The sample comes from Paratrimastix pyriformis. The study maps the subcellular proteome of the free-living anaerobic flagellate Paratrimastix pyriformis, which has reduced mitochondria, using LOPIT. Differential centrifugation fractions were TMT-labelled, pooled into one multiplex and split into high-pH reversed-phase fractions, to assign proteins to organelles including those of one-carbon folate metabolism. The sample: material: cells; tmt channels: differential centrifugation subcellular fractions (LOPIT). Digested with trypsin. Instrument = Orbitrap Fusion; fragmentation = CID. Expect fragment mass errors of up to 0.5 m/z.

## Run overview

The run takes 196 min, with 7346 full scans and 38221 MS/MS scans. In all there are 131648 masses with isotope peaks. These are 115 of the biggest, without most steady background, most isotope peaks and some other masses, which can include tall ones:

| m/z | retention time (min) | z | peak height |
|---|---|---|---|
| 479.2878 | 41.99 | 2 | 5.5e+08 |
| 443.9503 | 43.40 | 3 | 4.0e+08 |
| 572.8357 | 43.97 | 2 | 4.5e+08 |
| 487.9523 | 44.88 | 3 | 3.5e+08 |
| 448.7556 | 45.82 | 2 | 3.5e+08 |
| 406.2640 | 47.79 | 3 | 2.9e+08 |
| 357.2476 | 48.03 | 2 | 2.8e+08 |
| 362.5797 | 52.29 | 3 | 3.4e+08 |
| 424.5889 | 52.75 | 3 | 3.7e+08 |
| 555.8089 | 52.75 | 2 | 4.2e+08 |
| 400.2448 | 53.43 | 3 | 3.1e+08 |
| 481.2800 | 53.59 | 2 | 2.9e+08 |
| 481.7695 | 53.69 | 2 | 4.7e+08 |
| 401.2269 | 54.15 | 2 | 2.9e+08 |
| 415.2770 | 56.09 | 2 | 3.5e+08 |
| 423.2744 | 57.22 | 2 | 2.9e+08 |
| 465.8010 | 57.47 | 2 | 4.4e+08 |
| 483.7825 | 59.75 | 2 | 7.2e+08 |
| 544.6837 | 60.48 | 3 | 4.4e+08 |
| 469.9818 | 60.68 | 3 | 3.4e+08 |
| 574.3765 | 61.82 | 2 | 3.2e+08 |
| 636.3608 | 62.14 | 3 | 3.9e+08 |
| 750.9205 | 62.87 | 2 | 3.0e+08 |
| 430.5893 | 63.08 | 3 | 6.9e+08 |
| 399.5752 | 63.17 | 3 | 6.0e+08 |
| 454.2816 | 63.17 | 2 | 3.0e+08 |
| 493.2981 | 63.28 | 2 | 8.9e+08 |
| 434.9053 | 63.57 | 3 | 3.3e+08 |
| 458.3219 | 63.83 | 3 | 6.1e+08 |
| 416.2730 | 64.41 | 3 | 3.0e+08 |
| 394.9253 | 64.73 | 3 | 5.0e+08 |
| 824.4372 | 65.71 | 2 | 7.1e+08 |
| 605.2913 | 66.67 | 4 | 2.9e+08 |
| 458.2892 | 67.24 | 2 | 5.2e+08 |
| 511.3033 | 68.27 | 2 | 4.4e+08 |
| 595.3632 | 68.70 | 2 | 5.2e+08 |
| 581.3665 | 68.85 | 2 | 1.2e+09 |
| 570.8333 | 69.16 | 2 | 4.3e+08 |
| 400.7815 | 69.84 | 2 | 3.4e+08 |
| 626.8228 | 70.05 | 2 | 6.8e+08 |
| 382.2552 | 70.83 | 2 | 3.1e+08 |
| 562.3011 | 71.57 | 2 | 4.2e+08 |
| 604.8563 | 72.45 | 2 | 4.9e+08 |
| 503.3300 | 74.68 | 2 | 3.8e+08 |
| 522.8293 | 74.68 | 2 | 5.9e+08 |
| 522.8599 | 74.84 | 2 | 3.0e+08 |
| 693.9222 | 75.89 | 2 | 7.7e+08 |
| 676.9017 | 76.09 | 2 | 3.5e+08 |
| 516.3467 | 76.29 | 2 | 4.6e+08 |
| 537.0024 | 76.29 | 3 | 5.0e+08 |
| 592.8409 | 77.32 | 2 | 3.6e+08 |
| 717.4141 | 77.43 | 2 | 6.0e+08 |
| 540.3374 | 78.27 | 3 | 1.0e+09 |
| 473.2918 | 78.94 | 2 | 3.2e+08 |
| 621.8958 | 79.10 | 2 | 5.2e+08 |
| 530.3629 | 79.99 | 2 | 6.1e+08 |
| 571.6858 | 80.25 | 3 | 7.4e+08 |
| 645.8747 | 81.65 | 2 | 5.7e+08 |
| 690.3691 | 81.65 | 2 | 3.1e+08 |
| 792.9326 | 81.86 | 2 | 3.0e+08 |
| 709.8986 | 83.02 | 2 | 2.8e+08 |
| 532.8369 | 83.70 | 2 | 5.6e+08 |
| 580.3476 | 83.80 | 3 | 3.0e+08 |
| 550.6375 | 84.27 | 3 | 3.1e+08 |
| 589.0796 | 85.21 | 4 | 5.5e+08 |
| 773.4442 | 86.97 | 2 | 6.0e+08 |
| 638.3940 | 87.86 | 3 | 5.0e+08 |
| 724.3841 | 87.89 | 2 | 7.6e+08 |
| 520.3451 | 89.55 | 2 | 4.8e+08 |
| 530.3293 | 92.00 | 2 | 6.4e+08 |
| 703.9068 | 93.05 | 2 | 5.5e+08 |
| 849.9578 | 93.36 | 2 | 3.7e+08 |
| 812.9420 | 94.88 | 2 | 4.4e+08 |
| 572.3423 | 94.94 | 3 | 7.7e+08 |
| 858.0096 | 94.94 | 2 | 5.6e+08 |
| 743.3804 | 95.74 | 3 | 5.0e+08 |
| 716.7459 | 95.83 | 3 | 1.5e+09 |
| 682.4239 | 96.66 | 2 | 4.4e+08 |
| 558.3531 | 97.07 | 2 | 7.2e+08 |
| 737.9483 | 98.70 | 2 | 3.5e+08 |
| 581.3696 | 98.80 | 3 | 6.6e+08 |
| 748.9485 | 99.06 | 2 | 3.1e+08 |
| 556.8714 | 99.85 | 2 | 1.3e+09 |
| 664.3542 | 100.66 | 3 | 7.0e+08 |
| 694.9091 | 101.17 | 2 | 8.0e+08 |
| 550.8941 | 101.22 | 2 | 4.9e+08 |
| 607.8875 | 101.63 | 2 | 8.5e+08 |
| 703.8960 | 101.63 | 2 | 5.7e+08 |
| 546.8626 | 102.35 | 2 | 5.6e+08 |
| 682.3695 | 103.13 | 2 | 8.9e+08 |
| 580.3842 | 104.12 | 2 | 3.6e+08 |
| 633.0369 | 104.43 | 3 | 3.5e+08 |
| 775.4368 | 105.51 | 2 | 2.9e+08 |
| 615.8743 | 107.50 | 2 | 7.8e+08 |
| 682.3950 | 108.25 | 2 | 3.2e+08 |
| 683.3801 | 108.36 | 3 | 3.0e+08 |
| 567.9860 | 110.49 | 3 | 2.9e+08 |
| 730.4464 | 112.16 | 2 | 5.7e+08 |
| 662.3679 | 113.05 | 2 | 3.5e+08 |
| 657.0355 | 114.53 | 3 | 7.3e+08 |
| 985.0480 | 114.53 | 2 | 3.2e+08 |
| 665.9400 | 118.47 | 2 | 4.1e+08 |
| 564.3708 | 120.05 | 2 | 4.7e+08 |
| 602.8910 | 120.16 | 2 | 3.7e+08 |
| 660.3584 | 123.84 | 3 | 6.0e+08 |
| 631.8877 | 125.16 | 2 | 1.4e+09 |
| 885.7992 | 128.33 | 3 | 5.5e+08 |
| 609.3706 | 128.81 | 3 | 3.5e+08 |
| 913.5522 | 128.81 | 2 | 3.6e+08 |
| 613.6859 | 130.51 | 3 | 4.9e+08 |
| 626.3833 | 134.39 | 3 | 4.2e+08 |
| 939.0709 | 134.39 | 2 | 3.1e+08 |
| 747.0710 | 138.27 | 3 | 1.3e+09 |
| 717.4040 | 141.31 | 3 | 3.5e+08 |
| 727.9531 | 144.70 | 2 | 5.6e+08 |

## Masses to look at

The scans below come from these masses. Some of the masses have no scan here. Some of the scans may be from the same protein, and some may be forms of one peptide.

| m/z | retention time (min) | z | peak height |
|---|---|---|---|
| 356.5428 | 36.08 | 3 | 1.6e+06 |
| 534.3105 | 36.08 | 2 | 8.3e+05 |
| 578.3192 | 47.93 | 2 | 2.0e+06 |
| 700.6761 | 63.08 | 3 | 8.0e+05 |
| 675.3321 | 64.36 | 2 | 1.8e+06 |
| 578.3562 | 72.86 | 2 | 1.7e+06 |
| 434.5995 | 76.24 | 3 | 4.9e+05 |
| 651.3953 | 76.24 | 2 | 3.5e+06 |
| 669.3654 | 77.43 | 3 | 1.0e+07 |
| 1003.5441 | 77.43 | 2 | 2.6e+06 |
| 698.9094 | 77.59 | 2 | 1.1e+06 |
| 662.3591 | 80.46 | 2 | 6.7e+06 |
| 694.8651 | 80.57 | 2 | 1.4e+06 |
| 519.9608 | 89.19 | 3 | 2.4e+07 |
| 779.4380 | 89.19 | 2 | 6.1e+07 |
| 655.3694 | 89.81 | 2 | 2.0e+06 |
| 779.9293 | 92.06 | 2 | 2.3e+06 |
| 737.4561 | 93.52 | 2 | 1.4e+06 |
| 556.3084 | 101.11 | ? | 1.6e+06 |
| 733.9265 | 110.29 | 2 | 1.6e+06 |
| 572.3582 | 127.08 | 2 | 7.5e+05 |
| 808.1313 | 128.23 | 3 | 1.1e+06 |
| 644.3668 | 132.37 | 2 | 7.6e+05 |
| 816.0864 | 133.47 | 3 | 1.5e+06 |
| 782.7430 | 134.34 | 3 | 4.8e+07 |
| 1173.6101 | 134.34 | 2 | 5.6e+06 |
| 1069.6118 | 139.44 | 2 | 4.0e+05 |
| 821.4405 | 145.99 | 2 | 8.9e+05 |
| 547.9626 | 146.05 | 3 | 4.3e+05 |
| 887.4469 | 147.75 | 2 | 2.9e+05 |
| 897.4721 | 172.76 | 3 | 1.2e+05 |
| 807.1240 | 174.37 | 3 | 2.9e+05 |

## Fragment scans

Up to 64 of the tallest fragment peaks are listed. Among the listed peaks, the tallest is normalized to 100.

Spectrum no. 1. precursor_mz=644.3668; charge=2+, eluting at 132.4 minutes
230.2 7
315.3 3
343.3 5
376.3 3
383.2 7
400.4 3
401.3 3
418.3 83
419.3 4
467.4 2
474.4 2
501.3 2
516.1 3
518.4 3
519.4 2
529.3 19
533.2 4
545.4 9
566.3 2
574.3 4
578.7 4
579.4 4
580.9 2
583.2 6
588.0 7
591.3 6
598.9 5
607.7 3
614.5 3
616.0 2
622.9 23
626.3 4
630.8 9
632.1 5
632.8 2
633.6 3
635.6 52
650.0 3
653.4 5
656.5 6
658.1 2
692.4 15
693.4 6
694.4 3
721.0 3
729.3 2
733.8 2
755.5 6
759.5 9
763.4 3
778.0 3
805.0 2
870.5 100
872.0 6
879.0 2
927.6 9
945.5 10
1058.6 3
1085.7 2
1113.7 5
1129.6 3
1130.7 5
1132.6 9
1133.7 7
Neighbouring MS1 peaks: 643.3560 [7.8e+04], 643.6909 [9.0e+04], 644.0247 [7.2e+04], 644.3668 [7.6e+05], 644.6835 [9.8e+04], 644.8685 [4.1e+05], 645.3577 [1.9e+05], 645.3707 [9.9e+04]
Suggested sequence: [+229.1629]-LGELLDGWR (99%)
Ions assigned: 315.3 -> a1, 343.3 -> b1, 400.4 -> b2, 418.3 -> y3, 419.3 -> y3 iso1, 501.3 -> a3, 529.3 -> b3, 614.5 -> a4, 635.6 -> parent-H2O(2+), 755.5 -> b5, 759.5 -> y6, 870.5 -> b6, 927.6 -> b7, 945.5 -> y8, 1113.7 -> b8

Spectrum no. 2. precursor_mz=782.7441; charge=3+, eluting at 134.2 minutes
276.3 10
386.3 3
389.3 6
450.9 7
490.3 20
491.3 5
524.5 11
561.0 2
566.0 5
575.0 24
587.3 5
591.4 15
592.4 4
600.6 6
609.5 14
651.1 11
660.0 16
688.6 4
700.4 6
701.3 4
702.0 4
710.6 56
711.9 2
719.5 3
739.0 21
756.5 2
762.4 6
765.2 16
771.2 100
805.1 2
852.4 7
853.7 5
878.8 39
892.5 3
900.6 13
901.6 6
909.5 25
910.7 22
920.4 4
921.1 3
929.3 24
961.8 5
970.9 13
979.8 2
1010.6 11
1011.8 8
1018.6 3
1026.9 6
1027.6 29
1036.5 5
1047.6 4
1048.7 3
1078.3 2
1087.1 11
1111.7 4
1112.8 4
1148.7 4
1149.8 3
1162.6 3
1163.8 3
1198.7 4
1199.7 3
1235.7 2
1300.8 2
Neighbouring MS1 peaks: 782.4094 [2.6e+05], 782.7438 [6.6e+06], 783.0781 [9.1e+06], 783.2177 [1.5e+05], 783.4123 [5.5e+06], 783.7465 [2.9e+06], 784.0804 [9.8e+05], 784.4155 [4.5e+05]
Suggested sequence: [+229.1629]-GSNVLAEFTSTTGNFTTITR (99%)
Ions assigned: 276.3 -> y2, 389.3 -> y3, 490.3 -> y4, 491.3 -> y4 iso1, 524.5 -> b8(2+), 575.0 -> b9(2+), 587.3 -> b4, 591.4 -> y5, 592.4 -> y5 iso1, 609.5 -> b10-H2O(2+), 660.0 -> b11-H2O(2+), 700.4 -> b5, 710.6 -> b12-H2O(2+), 719.5 -> b12(2+), 739.0 -> b13-H2O(2+), 805.1 -> b14(2+), 852.4 -> y7, 878.8 -> b15(2+), 892.5 -> y8-NH3, 900.6 -> b7, 901.6 -> b7 iso1, 909.5 -> y8, 1010.6 -> y9, 1011.8 -> y9 iso1, 1047.6 -> b8, 1048.7 -> b8 iso1, 1111.7 -> y10, 1112.8 -> y10 iso1, 1148.7 -> b9, 1149.8 -> b9 iso1, 1198.7 -> y11, 1199.7 -> y11 iso1, 1235.7 -> b10

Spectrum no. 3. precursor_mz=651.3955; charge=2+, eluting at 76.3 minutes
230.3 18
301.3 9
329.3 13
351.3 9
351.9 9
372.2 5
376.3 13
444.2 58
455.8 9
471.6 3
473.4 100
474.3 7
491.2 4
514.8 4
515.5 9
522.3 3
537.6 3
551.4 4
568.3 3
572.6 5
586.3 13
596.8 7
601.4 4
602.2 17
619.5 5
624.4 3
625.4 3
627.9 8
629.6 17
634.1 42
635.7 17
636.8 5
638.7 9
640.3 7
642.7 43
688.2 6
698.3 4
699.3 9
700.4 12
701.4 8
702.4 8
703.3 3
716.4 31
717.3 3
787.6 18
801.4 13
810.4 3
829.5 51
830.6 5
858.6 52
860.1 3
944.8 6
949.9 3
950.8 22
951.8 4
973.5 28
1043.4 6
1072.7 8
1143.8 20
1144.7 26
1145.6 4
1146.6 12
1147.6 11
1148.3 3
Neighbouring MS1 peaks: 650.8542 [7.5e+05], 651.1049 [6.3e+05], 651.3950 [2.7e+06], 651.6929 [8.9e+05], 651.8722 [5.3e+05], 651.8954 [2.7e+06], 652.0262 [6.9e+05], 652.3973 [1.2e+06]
Suggested sequence: [+229.1629]-VDASNLPK[+229.1629] (99%)
Ions assigned: 301.3 -> a1, 329.3 -> b1, 376.3 -> y1, 444.2 -> b2, 473.4 -> y2, 474.3 -> y2 iso1, 515.5 -> b3, 602.2 -> b4, 642.7 -> parent-H2O(2+), 698.3 -> b5-H2O, 699.3 -> b5-NH3, 700.4 -> y4, 716.4 -> b5, 717.3 -> b5 iso1, 787.6 -> y5, 829.5 -> b6, 830.6 -> b6 iso1, 858.6 -> y6, 973.5 -> y7

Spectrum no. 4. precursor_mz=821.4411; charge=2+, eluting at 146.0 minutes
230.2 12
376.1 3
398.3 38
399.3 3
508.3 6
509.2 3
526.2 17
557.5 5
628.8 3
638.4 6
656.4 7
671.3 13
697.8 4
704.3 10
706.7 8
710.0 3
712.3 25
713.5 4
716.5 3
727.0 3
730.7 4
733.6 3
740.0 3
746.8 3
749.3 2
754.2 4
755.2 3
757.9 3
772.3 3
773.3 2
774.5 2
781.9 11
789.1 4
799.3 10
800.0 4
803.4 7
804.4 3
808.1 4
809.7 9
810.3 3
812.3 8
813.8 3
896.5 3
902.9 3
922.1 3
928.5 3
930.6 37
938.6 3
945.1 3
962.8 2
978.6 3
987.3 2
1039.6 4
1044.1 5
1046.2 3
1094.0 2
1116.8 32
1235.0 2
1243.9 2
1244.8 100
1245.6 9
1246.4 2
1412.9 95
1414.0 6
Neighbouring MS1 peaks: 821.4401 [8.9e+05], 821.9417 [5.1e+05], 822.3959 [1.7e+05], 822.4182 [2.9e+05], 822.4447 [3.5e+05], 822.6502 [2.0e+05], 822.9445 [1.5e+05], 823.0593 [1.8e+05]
Suggested sequence: [+229.1629]-ELMTLLGEQPAPN (95%)
Ions assigned: 230.2 -> y2, 398.3 -> y4, 399.3 -> y4 iso1, 508.3 -> y5-H2O, 509.2 -> y5-H2O iso1, 526.2 -> y5, 638.4 -> y6-NH3, 704.3 -> b4, 712.3 -> y7, 713.5 -> y7 iso1, 799.3 -> b5-H2O, 812.3 -> parent-H2O(2+), 930.6 -> b6, 938.6 -> y9, 1039.6 -> y10, 1116.8 -> b8, 1244.8 -> b9, 1412.9 -> b11, 1414.0 -> b11 iso1

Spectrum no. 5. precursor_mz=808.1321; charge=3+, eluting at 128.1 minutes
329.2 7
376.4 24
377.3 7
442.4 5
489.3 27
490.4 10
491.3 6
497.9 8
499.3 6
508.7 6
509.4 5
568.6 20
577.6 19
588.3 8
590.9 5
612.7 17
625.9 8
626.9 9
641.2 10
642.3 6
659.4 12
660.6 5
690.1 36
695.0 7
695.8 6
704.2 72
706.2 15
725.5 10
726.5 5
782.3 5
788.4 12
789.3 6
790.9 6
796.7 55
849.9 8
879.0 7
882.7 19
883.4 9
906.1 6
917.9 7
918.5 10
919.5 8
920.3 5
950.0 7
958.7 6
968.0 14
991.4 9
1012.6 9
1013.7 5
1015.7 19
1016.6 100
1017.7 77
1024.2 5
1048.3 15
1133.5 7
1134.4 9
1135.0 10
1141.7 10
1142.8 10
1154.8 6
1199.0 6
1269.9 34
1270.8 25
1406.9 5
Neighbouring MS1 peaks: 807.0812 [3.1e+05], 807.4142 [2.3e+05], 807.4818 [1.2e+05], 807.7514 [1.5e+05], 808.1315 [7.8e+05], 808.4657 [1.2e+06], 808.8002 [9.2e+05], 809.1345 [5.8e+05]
Suggested sequence: [+229.1629]-VLGLLGTEEGAHPMEAVLK[+229.1629] (99%)
Ions assigned: 329.2 -> b1, 376.4 -> y1, 377.3 -> y1 iso1, 442.4 -> b2, 489.3 -> y2, 490.4 -> y2 iso1, 499.3 -> b3, 577.6 -> y8(2+), 588.3 -> y3, 590.9 -> b10-H2O(2+), 612.7 -> y9(2+) or b4, 641.2 -> y10(2+), 659.4 -> y4, 695.0 -> b12-H2O(2+), 704.2 -> b12(2+), 706.2 -> y11(2+), 725.5 -> b5, 726.5 -> b5 iso1, 788.4 -> y5, 789.3 -> y5 iso1, 882.7 -> b15(2+), 883.4 -> b7, 906.1 -> y15(2+), 958.7 -> b17-H2O(2+), 991.4 -> y17(2+), 1012.6 -> b8, 1013.7 -> b8 iso1, 1016.6 -> y7, 1017.7 -> y7 iso1, 1024.2 -> b18(2+), 1141.7 -> b9, 1269.9 -> b11, 1270.8 -> b11 iso1, 1406.9 -> b12

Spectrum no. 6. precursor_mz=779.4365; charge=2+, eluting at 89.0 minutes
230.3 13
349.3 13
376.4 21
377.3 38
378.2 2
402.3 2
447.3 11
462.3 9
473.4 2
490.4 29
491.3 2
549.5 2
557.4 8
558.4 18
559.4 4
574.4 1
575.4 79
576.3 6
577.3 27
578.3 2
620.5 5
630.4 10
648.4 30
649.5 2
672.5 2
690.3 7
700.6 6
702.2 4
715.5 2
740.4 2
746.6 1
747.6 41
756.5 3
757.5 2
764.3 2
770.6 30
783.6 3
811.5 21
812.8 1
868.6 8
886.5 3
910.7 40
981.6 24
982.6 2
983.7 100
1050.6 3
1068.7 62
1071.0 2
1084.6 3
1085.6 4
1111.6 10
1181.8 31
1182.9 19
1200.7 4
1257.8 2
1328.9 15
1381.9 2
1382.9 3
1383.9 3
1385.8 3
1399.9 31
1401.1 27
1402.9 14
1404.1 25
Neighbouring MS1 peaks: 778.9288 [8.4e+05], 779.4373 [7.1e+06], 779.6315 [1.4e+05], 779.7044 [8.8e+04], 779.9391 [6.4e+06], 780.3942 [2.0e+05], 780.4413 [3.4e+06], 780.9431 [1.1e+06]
Suggested sequence: [+229.1629]-FISAYGDQAK[+229.1629] (99%)
Ions assigned: 349.3 -> a1, 376.4 -> y1, 377.3 -> b1, 378.2 -> b1 iso1, 447.3 -> y2, 462.3 -> a2, 473.4 -> b2-NH3, 490.4 -> b2, 491.3 -> b2 iso1, 549.5 -> a3, 557.4 -> y3-H2O, 558.4 -> y3-NH3, 575.4 -> y3, 576.3 -> y3 iso1, 577.3 -> b3, 578.3 -> b3 iso1, 620.5 -> a4, 630.4 -> b4-H2O, 648.4 -> b4, 649.5 -> b4 iso1, 672.5 -> y4-H2O, 690.3 -> y4, 747.6 -> y5, 770.6 -> parent-H2O(2+), 811.5 -> b5, 868.6 -> b6, 910.7 -> y6, 981.6 -> y7, 982.6 -> y7 iso1, 983.7 -> b7, 1050.6 -> y8-H2O, 1068.7 -> y8, 1111.6 -> b8, 1181.8 -> y9, 1182.9 -> y9 iso1

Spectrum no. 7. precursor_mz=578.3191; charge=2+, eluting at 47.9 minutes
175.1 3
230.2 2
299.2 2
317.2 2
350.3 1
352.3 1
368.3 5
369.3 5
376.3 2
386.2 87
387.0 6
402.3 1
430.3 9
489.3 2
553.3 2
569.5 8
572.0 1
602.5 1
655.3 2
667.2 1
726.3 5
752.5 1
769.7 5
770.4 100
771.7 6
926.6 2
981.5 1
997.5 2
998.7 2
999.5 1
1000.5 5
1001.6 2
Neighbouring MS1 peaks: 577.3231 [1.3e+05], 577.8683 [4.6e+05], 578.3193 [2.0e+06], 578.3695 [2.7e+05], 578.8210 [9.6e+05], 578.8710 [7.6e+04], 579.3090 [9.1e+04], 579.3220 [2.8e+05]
Suggested sequence: [+229.1629]-SLPQDPNR (99%)
Ions assigned: 175.1 -> y1, 317.2 -> b1, 368.3 -> y3-H2O, 369.3 -> y3-NH3, 386.2 -> y3, 387.0 -> y3 iso1, 430.3 -> b2, 569.5 -> parent-H2O(2+), 655.3 -> b4, 726.3 -> y6, 770.4 -> b5, 981.5 -> b7

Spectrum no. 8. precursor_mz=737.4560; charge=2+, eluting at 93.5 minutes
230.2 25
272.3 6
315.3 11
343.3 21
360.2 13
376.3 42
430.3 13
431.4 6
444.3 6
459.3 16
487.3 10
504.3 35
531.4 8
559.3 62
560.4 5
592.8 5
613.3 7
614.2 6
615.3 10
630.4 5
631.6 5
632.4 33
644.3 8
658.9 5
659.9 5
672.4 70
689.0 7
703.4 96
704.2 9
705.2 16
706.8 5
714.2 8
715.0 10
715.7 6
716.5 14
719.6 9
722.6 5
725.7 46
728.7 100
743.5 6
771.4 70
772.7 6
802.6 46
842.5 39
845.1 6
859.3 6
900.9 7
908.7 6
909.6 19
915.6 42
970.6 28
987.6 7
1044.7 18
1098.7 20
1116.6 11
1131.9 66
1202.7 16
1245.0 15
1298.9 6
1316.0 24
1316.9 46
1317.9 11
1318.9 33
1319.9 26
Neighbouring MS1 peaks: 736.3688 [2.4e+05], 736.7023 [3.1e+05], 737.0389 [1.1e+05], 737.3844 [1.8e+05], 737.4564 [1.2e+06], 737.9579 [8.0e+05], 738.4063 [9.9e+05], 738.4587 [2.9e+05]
Suggested sequence: [+229.1629]-LSELVAQQK[+229.1629] (99%)
Ions assigned: 315.3 -> a1, 343.3 -> b1, 376.3 -> y1, 430.3 -> b2, 487.3 -> y2-NH3, 504.3 -> y2, 531.4 -> a3, 559.3 -> b3, 560.4 -> b3 iso1, 615.3 -> y3-NH3, 632.4 -> y3, 672.4 -> b4, 703.4 -> y4, 728.7 -> parent-H2O(2+), 743.5 -> a5, 771.4 -> b5, 802.6 -> y5, 842.5 -> b6, 915.6 -> y6, 970.6 -> b7, 1044.7 -> y7, 1098.7 -> b8

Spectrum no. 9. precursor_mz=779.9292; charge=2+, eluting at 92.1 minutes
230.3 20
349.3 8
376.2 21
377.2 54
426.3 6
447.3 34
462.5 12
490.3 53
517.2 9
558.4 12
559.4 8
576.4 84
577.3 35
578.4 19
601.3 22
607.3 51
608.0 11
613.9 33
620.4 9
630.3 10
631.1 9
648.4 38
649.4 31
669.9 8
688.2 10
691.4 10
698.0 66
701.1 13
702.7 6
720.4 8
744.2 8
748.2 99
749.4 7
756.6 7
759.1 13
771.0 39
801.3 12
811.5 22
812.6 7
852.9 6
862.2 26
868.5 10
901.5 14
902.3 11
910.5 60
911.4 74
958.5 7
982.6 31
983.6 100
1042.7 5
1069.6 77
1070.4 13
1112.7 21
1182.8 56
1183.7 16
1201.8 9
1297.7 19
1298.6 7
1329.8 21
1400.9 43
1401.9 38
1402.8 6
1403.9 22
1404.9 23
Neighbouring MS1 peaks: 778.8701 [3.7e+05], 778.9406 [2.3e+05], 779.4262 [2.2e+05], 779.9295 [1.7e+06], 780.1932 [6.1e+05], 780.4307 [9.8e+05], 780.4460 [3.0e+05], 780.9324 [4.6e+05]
Relative to scan 6, the neutral mass is about 0.99 Da heavier. Recurring here: scan 6's b1, b2, b4, b5, b6, b7, y1 and y2.
Suggested sequence: [+229.1629]-FISAYGDQ[+0.9840]AK[+229.1629] (99%)
Ions assigned: 349.3 -> a1, 376.2 -> y1, 377.2 -> b1, 447.3 -> y2, 490.3 -> b2, 558.4 -> y3-H2O, 576.4 -> y3, 620.4 -> a4, 630.3 -> b4-H2O, 648.4 -> b4, 691.4 -> y4, 771.0 -> parent-H2O(2+), 811.5 -> b5, 812.6 -> b5 iso1, 868.5 -> b6, 911.4 -> y6, 982.6 -> y7, 983.6 -> b7, 1069.6 -> y8, 1070.4 -> y8 iso1, 1112.7 -> b8

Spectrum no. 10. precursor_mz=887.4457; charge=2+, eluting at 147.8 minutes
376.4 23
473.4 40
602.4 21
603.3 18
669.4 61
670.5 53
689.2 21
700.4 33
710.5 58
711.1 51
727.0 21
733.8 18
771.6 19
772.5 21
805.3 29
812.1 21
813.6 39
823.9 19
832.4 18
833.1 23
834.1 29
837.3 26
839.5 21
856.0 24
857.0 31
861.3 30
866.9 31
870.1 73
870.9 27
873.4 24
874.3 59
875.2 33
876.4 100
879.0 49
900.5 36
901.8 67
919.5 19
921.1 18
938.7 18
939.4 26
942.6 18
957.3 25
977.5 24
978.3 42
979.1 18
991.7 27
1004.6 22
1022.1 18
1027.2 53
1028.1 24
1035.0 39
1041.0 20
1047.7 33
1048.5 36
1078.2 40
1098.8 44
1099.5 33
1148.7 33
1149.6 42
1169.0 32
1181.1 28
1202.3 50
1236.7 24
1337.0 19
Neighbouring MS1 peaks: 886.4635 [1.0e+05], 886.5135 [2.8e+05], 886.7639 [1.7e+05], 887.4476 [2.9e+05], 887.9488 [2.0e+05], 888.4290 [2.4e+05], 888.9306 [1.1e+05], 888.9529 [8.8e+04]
Compared with scan 2, this peptide measures about 572.33 Da lighter. Shared peaks include that scan's b5, b7, b8 and b9.
Suggested sequence: [+229.1629]-GSNVLAEFTSTTGNF (55%); or something unlisted (45%)
Ions assigned: 700.4 -> b5, 771.6 -> b6, 874.3 -> y8, 875.2 -> y8 iso1, 900.5 -> b7, 1047.7 -> b8, 1148.7 -> b9

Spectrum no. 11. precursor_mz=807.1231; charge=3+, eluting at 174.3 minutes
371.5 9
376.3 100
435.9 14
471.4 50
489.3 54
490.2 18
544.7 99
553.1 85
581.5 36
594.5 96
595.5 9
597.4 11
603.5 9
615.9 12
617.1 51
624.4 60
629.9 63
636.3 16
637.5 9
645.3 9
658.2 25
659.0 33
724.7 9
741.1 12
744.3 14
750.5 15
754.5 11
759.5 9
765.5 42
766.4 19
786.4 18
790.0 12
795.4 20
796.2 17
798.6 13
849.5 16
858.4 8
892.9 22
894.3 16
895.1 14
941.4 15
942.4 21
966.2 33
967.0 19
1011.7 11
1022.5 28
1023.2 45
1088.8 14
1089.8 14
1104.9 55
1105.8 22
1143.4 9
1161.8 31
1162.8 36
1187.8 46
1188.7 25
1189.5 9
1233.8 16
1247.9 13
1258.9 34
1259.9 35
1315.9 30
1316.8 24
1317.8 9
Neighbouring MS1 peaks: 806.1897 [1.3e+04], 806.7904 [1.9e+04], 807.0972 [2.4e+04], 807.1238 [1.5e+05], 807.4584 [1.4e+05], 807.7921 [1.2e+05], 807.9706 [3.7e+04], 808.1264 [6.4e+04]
Suggested sequence: [+229.1629]-LTPAEEAFVAGPLEEFLK[+229.1629] (99%)
Ions assigned: 376.3 -> y1, 471.4 -> y2-H2O or b7(2+), 489.3 -> y2, 490.2 -> y2 iso1, 553.1 -> y7(2+), 581.5 -> y8(2+), 594.5 -> b9(2+), 617.1 -> y9(2+), 629.9 -> b10(2+), 636.3 -> y3, 637.5 -> y3 iso1, 754.5 -> b13-H2O(2+), 765.5 -> y4, 766.4 -> y4 iso1, 892.9 -> b15(2+), 966.2 -> b16(2+), 1022.5 -> b17(2+), 1088.8 -> b8, 1104.9 -> y7, 1105.8 -> y7 iso1, 1161.8 -> y8, 1187.8 -> b9, 1188.7 -> b9 iso1, 1258.9 -> b10, 1315.9 -> b11, 1316.8 -> b11 iso1

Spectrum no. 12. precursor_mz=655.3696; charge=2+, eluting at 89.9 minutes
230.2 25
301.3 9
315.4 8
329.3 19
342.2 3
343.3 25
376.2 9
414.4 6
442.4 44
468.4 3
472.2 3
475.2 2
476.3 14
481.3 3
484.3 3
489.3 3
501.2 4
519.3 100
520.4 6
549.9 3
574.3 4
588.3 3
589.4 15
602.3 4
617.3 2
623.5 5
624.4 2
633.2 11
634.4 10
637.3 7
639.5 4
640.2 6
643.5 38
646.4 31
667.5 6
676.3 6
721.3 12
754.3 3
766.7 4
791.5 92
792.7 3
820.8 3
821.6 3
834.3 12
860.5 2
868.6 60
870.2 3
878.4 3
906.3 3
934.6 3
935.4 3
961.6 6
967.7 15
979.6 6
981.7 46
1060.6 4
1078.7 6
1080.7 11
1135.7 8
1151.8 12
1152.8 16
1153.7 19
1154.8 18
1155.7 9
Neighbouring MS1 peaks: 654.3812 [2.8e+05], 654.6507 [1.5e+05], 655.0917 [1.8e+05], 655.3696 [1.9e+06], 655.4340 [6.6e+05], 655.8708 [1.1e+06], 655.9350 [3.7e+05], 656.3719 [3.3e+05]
Suggested sequence: [+229.1629]-VFLSDSTVGR (99%)
Ions assigned: 301.3 -> a1, 329.3 -> b1, 476.3 -> b2, 519.3 -> y5, 520.4 -> y5 iso1, 589.4 -> b3, 617.3 -> y6-NH3, 634.4 -> y6, 646.4 -> parent-H2O(2+), 676.3 -> b4, 721.3 -> y7, 791.5 -> b5, 834.3 -> y8, 860.5 -> b6-H2O, 878.4 -> b6, 961.6 -> b7-H2O, 979.6 -> b7, 981.7 -> y9, 1060.6 -> b8-H2O, 1078.7 -> b8, 1135.7 -> b9

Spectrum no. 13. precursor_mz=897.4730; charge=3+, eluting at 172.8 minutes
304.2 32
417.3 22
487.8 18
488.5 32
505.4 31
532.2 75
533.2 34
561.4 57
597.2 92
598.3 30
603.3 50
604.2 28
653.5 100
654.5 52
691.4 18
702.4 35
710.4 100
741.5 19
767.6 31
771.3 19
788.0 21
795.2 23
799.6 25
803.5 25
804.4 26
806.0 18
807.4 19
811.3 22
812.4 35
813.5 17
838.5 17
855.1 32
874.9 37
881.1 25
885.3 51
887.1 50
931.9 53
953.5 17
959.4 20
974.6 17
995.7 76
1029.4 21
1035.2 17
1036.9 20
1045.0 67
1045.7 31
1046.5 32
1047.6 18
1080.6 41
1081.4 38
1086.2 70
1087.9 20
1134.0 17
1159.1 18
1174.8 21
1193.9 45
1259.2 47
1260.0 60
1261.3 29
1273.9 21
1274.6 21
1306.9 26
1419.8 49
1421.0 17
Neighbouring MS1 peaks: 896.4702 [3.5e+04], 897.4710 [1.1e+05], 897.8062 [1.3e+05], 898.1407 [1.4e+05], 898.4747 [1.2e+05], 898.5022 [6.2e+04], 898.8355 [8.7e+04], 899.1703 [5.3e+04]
Suggested sequence: [+229.1629]-QENPLYFALLDAQQQVADLER (90%)
Ions assigned: 304.2 -> y2, 417.3 -> y3, 487.8 -> b6(2+), 532.2 -> y4, 533.2 -> y4 iso1, 603.3 -> y5, 702.4 -> y6, 710.4 -> b10(2+), 767.6 -> b11(2+), 811.3 -> b5, 974.6 -> b6, 1045.7 -> y18(2+)

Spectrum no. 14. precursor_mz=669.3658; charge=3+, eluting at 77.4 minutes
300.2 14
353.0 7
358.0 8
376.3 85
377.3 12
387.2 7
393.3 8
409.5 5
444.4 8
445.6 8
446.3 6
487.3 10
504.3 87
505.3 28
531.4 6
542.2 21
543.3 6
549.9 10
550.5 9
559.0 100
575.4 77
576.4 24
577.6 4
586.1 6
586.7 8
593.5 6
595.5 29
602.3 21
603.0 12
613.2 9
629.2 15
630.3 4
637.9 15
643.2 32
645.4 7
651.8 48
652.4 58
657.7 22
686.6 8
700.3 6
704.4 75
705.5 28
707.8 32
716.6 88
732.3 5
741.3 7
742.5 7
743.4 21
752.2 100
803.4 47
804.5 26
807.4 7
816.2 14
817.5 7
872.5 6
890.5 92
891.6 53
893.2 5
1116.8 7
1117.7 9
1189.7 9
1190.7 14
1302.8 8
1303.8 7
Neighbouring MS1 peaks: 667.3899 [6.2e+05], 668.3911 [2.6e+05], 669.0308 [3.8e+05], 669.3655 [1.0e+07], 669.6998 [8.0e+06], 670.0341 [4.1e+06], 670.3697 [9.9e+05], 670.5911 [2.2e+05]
Suggested sequence: [+229.1629]-TISNSASPSDIEAQK[+229.1629] (99%)
Ions assigned: 376.3 -> y1, 377.3 -> y1 iso1, 409.5 -> y5(2+), 444.4 -> b2, 487.3 -> y2-NH3, 504.3 -> y2, 505.3 -> y2 iso1, 531.4 -> b3, 549.9 -> y8-H2O(2+), 559.0 -> y8(2+), 575.4 -> y3, 576.4 -> y3 iso1, 586.7 -> b10-H2O(2+) or b10-NH3(2+), 595.5 -> b10(2+), 602.3 -> y9(2+), 637.9 -> y10(2+), 645.4 -> b4, 651.8 -> b11(2+), 704.4 -> y4, 705.5 -> y4 iso1, 716.6 -> b12(2+), 732.3 -> b5, 752.2 -> b13(2+), 803.4 -> b6, 804.5 -> b6 iso1, 816.2 -> b14(2+), 817.5 -> y5, 872.5 -> b7-H2O, 890.5 -> b7, 891.6 -> b7 iso1

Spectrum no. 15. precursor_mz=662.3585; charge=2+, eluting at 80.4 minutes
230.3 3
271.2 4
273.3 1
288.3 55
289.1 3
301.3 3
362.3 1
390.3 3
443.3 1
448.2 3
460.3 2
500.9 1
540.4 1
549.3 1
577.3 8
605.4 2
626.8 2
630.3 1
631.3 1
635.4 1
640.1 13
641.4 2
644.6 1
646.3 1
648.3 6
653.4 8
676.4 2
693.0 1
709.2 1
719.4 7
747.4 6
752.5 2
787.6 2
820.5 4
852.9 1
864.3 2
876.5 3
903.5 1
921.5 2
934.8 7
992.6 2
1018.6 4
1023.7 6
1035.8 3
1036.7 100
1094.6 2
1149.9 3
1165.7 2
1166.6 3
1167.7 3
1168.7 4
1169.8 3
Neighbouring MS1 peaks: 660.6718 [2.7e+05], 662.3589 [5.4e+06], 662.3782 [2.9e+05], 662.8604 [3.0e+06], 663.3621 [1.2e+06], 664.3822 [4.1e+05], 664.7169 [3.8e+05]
Suggested sequence: [+229.1629]-AFEAATTDLR (99%)
Ions assigned: 271.2 -> y2-NH3, 288.3 -> y2, 301.3 -> b1, 448.2 -> b2, 577.3 -> b3, 648.3 -> b4, 653.4 -> parent-H2O(2+), 719.4 -> b5, 747.4 -> y7, 820.5 -> b6, 876.5 -> y8, 921.5 -> b7, 1018.6 -> b8-H2O, 1023.7 -> y9, 1036.7 -> b8

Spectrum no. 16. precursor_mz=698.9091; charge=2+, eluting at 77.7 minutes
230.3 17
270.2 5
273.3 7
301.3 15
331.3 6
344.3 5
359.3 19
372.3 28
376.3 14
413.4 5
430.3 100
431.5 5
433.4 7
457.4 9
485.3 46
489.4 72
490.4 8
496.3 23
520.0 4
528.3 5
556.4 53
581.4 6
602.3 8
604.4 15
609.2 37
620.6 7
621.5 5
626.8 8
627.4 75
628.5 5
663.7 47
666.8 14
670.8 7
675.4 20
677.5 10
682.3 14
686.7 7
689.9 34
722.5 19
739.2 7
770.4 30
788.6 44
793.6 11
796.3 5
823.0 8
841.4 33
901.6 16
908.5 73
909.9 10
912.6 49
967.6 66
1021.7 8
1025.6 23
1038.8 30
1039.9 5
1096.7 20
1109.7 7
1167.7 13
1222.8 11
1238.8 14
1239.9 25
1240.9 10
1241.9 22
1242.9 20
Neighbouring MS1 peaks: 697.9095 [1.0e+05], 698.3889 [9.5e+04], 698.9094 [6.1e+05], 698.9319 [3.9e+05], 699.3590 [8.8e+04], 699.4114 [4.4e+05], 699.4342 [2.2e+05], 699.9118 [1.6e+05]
Suggested sequence: [+229.1629]-AALAAAPGDAAIR (99%)
Ions assigned: 270.2 -> y2-H2O, 273.3 -> a1, 301.3 -> b1, 344.3 -> a2, 359.3 -> y3, 372.3 -> b2, 413.4 -> y4-NH3, 430.3 -> y4, 431.5 -> y4 iso1, 457.4 -> a3, 485.3 -> b3, 528.3 -> y5-NH3, 556.4 -> b4, 602.3 -> y6, 627.4 -> b5, 628.5 -> b5 iso1, 682.3 -> y7-NH3, 689.9 -> parent-H2O(2+), 770.4 -> y8, 841.4 -> y9, 912.6 -> y10, 967.6 -> b9, 1025.6 -> y11, 1096.7 -> y12, 1109.7 -> b11, 1222.8 -> b12

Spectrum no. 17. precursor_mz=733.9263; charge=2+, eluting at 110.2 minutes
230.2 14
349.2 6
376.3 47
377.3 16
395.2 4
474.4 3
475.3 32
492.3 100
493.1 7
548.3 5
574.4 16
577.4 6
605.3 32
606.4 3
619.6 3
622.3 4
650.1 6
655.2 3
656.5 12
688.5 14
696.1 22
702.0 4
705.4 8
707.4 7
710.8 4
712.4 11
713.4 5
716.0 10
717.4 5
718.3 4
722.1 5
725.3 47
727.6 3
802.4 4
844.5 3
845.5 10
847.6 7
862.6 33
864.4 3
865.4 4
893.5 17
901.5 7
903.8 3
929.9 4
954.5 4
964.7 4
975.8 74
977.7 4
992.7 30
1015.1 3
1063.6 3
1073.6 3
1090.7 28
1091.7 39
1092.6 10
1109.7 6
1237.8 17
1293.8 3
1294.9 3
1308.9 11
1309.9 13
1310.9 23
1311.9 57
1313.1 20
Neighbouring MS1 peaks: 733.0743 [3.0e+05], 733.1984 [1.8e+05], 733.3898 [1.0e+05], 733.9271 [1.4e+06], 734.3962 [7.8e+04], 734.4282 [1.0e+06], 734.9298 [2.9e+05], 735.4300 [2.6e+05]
Suggested sequence: [+229.1629]-FDIQC[+57.0215]VVK[+229.1629] (99%)
Ions assigned: 349.2 -> a1, 376.3 -> y1, 377.3 -> b1, 474.4 -> b2-H2O, 475.3 -> y2, 492.3 -> b2, 574.4 -> y3, 577.4 -> a3, 605.3 -> b3, 606.4 -> b3 iso1, 705.4 -> a4, 717.4 -> y4-NH3, 725.3 -> parent-H2O(2+), 845.5 -> y5-NH3, 862.6 -> y5, 893.5 -> b5, 975.8 -> y6, 992.7 -> b6, 1063.6 -> a7, 1090.7 -> y7, 1091.7 -> b7, 1092.6 -> b7 iso1

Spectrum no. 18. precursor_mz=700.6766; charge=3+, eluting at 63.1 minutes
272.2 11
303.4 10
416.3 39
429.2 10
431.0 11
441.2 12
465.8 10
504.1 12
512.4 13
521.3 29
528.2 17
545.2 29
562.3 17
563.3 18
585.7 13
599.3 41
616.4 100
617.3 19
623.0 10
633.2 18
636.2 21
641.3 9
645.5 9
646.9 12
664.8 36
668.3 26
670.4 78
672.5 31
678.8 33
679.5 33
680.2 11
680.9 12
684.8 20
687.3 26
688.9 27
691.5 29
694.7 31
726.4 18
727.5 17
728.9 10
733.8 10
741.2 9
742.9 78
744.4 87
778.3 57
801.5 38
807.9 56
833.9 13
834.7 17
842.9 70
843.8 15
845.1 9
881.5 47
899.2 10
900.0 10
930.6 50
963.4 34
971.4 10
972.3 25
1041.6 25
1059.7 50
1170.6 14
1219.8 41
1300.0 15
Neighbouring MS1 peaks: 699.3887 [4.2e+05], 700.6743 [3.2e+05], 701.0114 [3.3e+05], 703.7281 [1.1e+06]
Suggested sequence: [+229.1629]-AQVAAMEEC[+57.0215]HQAELQR (99%)
Ions assigned: 416.3 -> y3, 429.2 -> b2, 512.4 -> y8-H2O(2+), 521.3 -> y8(2+) or b8-H2O(2+), 528.2 -> b3 or y4-NH3, 585.7 -> y9(2+), 599.3 -> b4, 616.4 -> y5, 617.3 -> y5 iso1, 641.3 -> y10-H2O(2+), 670.4 -> b5, 678.8 -> b10(2+), 694.7 -> parent-H2O(3+), 726.4 -> y6-H2O, 742.9 -> b11(2+), 744.4 -> y6, 778.3 -> b12(2+), 801.5 -> b6, 833.9 -> b13-H2O(2+), 842.9 -> b13(2+), 881.5 -> y7, 930.6 -> b7, 963.4 -> b15(2+), 1041.6 -> y8, 1059.7 -> b8, 1170.6 -> y9

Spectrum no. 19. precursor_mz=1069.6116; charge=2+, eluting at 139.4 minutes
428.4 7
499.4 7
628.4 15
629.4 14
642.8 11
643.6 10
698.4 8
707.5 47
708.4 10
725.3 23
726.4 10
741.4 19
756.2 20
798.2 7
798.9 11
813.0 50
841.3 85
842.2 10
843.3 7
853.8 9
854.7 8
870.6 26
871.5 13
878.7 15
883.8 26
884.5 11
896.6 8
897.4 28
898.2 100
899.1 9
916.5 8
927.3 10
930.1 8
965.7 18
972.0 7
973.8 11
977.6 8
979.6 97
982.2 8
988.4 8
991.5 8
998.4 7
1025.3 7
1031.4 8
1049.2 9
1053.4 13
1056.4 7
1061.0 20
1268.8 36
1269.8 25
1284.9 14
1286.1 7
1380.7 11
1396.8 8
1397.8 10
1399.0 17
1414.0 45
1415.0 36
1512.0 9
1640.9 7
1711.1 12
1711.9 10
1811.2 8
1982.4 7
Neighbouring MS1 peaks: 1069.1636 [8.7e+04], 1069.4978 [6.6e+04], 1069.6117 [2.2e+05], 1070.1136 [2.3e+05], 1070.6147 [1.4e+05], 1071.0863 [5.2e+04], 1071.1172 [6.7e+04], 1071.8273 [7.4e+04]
Suggested sequence: no peptide assigned

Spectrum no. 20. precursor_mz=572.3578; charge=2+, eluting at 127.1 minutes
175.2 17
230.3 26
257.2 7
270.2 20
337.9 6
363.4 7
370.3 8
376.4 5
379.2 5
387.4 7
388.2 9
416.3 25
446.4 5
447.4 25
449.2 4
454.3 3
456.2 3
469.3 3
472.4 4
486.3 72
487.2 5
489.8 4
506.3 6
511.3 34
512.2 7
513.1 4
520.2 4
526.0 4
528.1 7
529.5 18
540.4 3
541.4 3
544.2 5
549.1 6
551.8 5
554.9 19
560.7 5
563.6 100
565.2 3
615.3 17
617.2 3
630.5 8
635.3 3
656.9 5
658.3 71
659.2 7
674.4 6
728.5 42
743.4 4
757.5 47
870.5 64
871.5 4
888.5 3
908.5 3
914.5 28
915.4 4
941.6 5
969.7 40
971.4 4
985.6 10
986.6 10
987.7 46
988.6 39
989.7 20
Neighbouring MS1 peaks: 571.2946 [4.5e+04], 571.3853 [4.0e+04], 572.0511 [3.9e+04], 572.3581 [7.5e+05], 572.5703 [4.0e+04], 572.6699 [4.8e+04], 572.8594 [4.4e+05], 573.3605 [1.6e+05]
Suggested sequence: [+229.1629]-WLEVLVR (99%)
Ions assigned: 175.2 -> y1, 257.2 -> y2-NH3, 370.3 -> y3-NH3, 387.4 -> y3, 388.2 -> a1, 416.3 -> b1, 469.3 -> y4-NH3, 486.3 -> y4, 487.2 -> y4 iso1, 511.3 -> b2-H2O, 512.2 -> b2-H2O iso1, 529.5 -> b2, 563.6 -> parent-H2O(2+), 615.3 -> y5, 630.5 -> a3, 658.3 -> b3, 659.2 -> b3 iso1, 728.5 -> y6, 757.5 -> b4, 870.5 -> b5, 871.5 -> b5 iso1, 969.7 -> b6

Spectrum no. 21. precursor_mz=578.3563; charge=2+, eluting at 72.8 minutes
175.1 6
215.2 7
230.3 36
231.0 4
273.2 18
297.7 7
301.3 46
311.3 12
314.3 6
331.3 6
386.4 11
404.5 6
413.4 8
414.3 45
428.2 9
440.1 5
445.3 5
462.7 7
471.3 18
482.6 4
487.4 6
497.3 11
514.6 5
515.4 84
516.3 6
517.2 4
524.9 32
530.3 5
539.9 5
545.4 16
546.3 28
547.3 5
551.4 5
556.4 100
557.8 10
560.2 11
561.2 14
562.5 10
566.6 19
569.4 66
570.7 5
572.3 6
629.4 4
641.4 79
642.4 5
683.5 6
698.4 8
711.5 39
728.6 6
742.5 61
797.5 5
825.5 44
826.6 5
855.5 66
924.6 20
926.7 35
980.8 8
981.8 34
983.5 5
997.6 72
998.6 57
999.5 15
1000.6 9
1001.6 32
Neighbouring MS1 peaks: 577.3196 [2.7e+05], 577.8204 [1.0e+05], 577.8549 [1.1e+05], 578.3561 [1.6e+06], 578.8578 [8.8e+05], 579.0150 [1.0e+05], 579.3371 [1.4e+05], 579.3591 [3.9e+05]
Suggested sequence: [+229.1629]-ALTPVNVGR (99%)
Ions assigned: 175.1 -> y1, 215.2 -> y2-NH3, 273.2 -> a1, 301.3 -> b1, 314.3 -> y3-NH3, 331.3 -> y3, 386.4 -> a2, 414.3 -> b2, 428.2 -> y4-NH3 or y8(2+), 445.3 -> y4, 487.4 -> a3, 497.3 -> b3-H2O, 515.4 -> b3, 516.3 -> b3 iso1, 569.4 -> parent-H2O(2+), 641.4 -> y6, 642.4 -> y6 iso1, 683.5 -> a5, 711.5 -> b5, 742.5 -> y7, 825.5 -> b6, 826.6 -> b6 iso1, 855.5 -> y8, 924.6 -> b7, 981.8 -> b8

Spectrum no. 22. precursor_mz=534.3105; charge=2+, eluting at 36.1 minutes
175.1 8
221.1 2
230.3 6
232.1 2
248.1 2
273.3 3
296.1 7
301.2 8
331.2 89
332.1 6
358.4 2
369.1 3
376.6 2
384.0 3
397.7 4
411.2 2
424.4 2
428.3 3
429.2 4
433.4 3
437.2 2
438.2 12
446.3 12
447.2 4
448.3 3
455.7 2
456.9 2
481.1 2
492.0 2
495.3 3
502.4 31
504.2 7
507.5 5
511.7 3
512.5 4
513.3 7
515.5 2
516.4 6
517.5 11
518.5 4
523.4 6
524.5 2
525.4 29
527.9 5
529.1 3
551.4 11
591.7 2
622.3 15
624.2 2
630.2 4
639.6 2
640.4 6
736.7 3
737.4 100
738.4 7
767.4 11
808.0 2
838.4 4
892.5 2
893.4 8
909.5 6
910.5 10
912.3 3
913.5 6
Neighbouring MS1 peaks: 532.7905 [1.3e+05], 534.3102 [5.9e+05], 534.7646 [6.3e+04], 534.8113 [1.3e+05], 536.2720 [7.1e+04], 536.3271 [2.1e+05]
Suggested sequence: [+229.1629]-AHIAN[+0.9840]GVR (99%)
Ions assigned: 175.1 -> y1, 273.3 -> a1, 301.2 -> b1, 331.2 -> y3, 428.3 -> y4-H2O, 429.2 -> y4-NH3, 438.2 -> b2, 446.3 -> y4, 447.2 -> y4 iso1, 523.4 -> a3, 525.4 -> parent-H2O(2+), 551.4 -> b3, 622.3 -> b4, 737.4 -> b5, 738.4 -> b5 iso1, 767.4 -> y7, 893.4 -> b7

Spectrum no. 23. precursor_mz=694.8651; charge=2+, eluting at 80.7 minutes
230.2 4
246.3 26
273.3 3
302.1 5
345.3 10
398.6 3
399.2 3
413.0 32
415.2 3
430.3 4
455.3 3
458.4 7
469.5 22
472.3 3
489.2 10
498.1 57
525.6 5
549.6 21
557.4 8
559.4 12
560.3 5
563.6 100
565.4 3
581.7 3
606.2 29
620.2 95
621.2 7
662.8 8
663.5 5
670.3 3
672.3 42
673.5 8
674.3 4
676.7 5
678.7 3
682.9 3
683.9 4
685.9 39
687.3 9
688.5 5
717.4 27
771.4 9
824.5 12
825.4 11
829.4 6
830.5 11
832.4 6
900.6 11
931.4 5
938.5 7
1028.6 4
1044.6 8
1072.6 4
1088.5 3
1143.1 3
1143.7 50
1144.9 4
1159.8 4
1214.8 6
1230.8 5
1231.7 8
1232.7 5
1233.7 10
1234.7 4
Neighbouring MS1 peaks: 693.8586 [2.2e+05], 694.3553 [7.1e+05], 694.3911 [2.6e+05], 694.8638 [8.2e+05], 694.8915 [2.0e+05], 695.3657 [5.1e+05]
Suggested sequence: [+229.1629]-DLVDVEQDAR (99%)
Ions assigned: 246.3 -> y2, 345.3 -> b1, 430.3 -> a2, 458.4 -> b2, 472.3 -> y4-NH3, 489.2 -> y4, 557.4 -> b3, 672.3 -> b4, 685.9 -> parent-H2O(2+), 717.4 -> y6, 771.4 -> b5, 832.4 -> y7, 900.6 -> b6, 931.4 -> y8, 1028.6 -> b7, 1044.6 -> y9, 1143.7 -> b8, 1144.9 -> b8 iso1, 1214.8 -> b9

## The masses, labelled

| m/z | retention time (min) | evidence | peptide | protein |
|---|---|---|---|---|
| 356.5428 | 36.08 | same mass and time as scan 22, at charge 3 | [+229.1629]-AHIAN[+0.9840]GVR | C3H1-type domain-containing protein (A0ABQ8UVP3) |
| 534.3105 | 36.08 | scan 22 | [+229.1629]-AHIAN[+0.9840]GVR | C3H1-type domain-containing protein (A0ABQ8UVP3) |
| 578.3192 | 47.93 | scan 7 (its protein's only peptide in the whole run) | [+229.1629]-SLPQDPNR | Proteasome activator Blm10 middle HEAT repeats region domain-containing protein (A0ABQ8UKH7) (rests on one peptide) |
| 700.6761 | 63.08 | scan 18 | [+229.1629]-AQVAAMEEC[+57.0215]HQAELQR | C3H1-type domain-containing protein (A0ABQ8UVP3) |
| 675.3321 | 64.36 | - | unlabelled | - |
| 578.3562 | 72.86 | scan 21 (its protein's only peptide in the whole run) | [+229.1629]-ALTPVNVGR | Uncharacterized protein (A0ABQ8UAW7) (rests on one peptide) |
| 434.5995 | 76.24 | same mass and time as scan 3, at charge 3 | [+229.1629]-VDASNLPK[+229.1629] | C3H1-type domain-containing protein (A0ABQ8UVP3) |
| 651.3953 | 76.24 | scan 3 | [+229.1629]-VDASNLPK[+229.1629] | C3H1-type domain-containing protein (A0ABQ8UVP3) |
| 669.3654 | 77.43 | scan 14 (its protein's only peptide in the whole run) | [+229.1629]-TISNSASPSDIEAQK[+229.1629] | Adiponectin receptor 1b (A0ABQ8UX79) (rests on one peptide) |
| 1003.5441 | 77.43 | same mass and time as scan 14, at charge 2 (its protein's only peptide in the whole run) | [+229.1629]-TISNSASPSDIEAQK[+229.1629] | Adiponectin receptor 1b (A0ABQ8UX79) (rests on one peptide) |
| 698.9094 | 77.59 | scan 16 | [+229.1629]-AALAAAPGDAAIR | peptidylprolyl isomerase (A0ABQ8U2W1) |
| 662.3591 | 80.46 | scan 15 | [+229.1629]-AFEAATTDLR | peptidylprolyl isomerase (A0ABQ8U2W1) |
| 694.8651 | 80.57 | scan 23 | [+229.1629]-DLVDVEQDAR | DNA replication licensing factor MCM2 (A0ABQ8UVI4) |
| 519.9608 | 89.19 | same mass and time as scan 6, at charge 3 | [+229.1629]-FISAYGDQAK[+229.1629] | Vesicle-associated membrane protein 7B (A0ABQ8UK34) |
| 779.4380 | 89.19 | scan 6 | [+229.1629]-FISAYGDQAK[+229.1629] | Vesicle-associated membrane protein 7B (A0ABQ8UK34) |
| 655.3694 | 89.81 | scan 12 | [+229.1629]-VFLSDSTVGR | Exportin-T (A0ABQ8UUZ4) |
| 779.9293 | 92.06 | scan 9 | [+229.1629]-FISAYGDQ[+0.9840]AK[+229.1629] | Vesicle-associated membrane protein 7B (A0ABQ8UK34) |
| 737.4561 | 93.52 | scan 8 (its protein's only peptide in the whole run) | [+229.1629]-LSELVAQQK[+229.1629] | Uncharacterized protein (A0ABQ8UH72) (rests on one peptide) |
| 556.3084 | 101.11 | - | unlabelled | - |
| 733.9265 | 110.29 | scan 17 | [+229.1629]-FDIQC[+57.0215]VVK[+229.1629] | DNA replication licensing factor MCM2 (A0ABQ8UVI4) |
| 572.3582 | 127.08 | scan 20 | [+229.1629]-WLEVLVR | Exportin-T (A0ABQ8UUZ4) |
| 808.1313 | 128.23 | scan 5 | [+229.1629]-VLGLLGTEEGAHPMEAVLK[+229.1629] | Exportin-T (A0ABQ8UUZ4) |
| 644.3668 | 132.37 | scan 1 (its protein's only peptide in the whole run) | [+229.1629]-LGELLDGWR | CUB domain-containing protein (A0ABQ8UPA6) (rests on one peptide) |
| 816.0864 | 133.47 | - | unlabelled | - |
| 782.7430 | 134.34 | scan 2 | [+229.1629]-GSNVLAEFTSTTGNFTTITR | Vesicle-associated membrane protein 7B (A0ABQ8UK34) |
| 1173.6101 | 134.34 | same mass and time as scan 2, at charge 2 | [+229.1629]-GSNVLAEFTSTTGNFTTITR | Vesicle-associated membrane protein 7B (A0ABQ8UK34) |
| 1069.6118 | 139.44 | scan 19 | unlabelled | - |
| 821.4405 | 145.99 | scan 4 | [+229.1629]-ELMTLLGEQPAPN | Desumoylating isopeptidase 1 (A0ABQ8UJD4) |
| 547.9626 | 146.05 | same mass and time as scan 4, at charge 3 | [+229.1629]-ELMTLLGEQPAPN | Desumoylating isopeptidase 1 (A0ABQ8UJD4) |
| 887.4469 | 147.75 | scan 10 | [+229.1629]-GSNVLAEFTSTTGNF (uncertain) | Vesicle-associated membrane protein 7B (A0ABQ8UK34), if the peptide is right |
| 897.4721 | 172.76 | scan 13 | [+229.1629]-QENPLYFALLDAQQQVADLER | C3H1-type domain-containing protein (A0ABQ8UVP3) |
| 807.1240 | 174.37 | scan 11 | [+229.1629]-LTPAEEAFVAGPLEEFLK[+229.1629] | Desumoylating isopeptidase 1 (A0ABQ8UJD4) |

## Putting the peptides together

- Scans 2, 6 and 9: 2 peptides of Vesicle-associated membrane protein 7B (PAPYR_5991, A0ABQ8UK34). These scans cover residues 11-30 and 86-95 of its 219 residues. Scan 10 may belong here too.
- Scans 3, 13, 18 and 22: 4 peptides of C3H1-type domain-containing protein (PAPYR_428, A0ABQ8UVP3). These scans cover residues 30-37, 60-67, 752-772 and 1254-1269 of its 3160 residues.
- Scans 4 and 11: 2 peptides of Desumoylating isopeptidase 1 (PAPYR_4637, A0ABQ8UJD4). These scans cover residues 248-265 and 452-464 of its 464 residues.
- Scans 5, 12 and 20: 3 peptides of Exportin-T (PAPYR_692, A0ABQ8UUZ4). These scans cover residues 416-422, 434-443 and 680-698 of its 887 residues.
- Scans 15 and 16: 2 peptides of peptidylprolyl isomerase (PAPYR_11920, A0ABQ8U2W1). These scans cover residues 325-347 of its 373 residues.
- Scans 17 and 23: 2 peptides of DNA replication licensing factor MCM2 (PAPYR_1114, A0ABQ8UVI4). These scans cover residues 1444-1461 of its 1830 residues.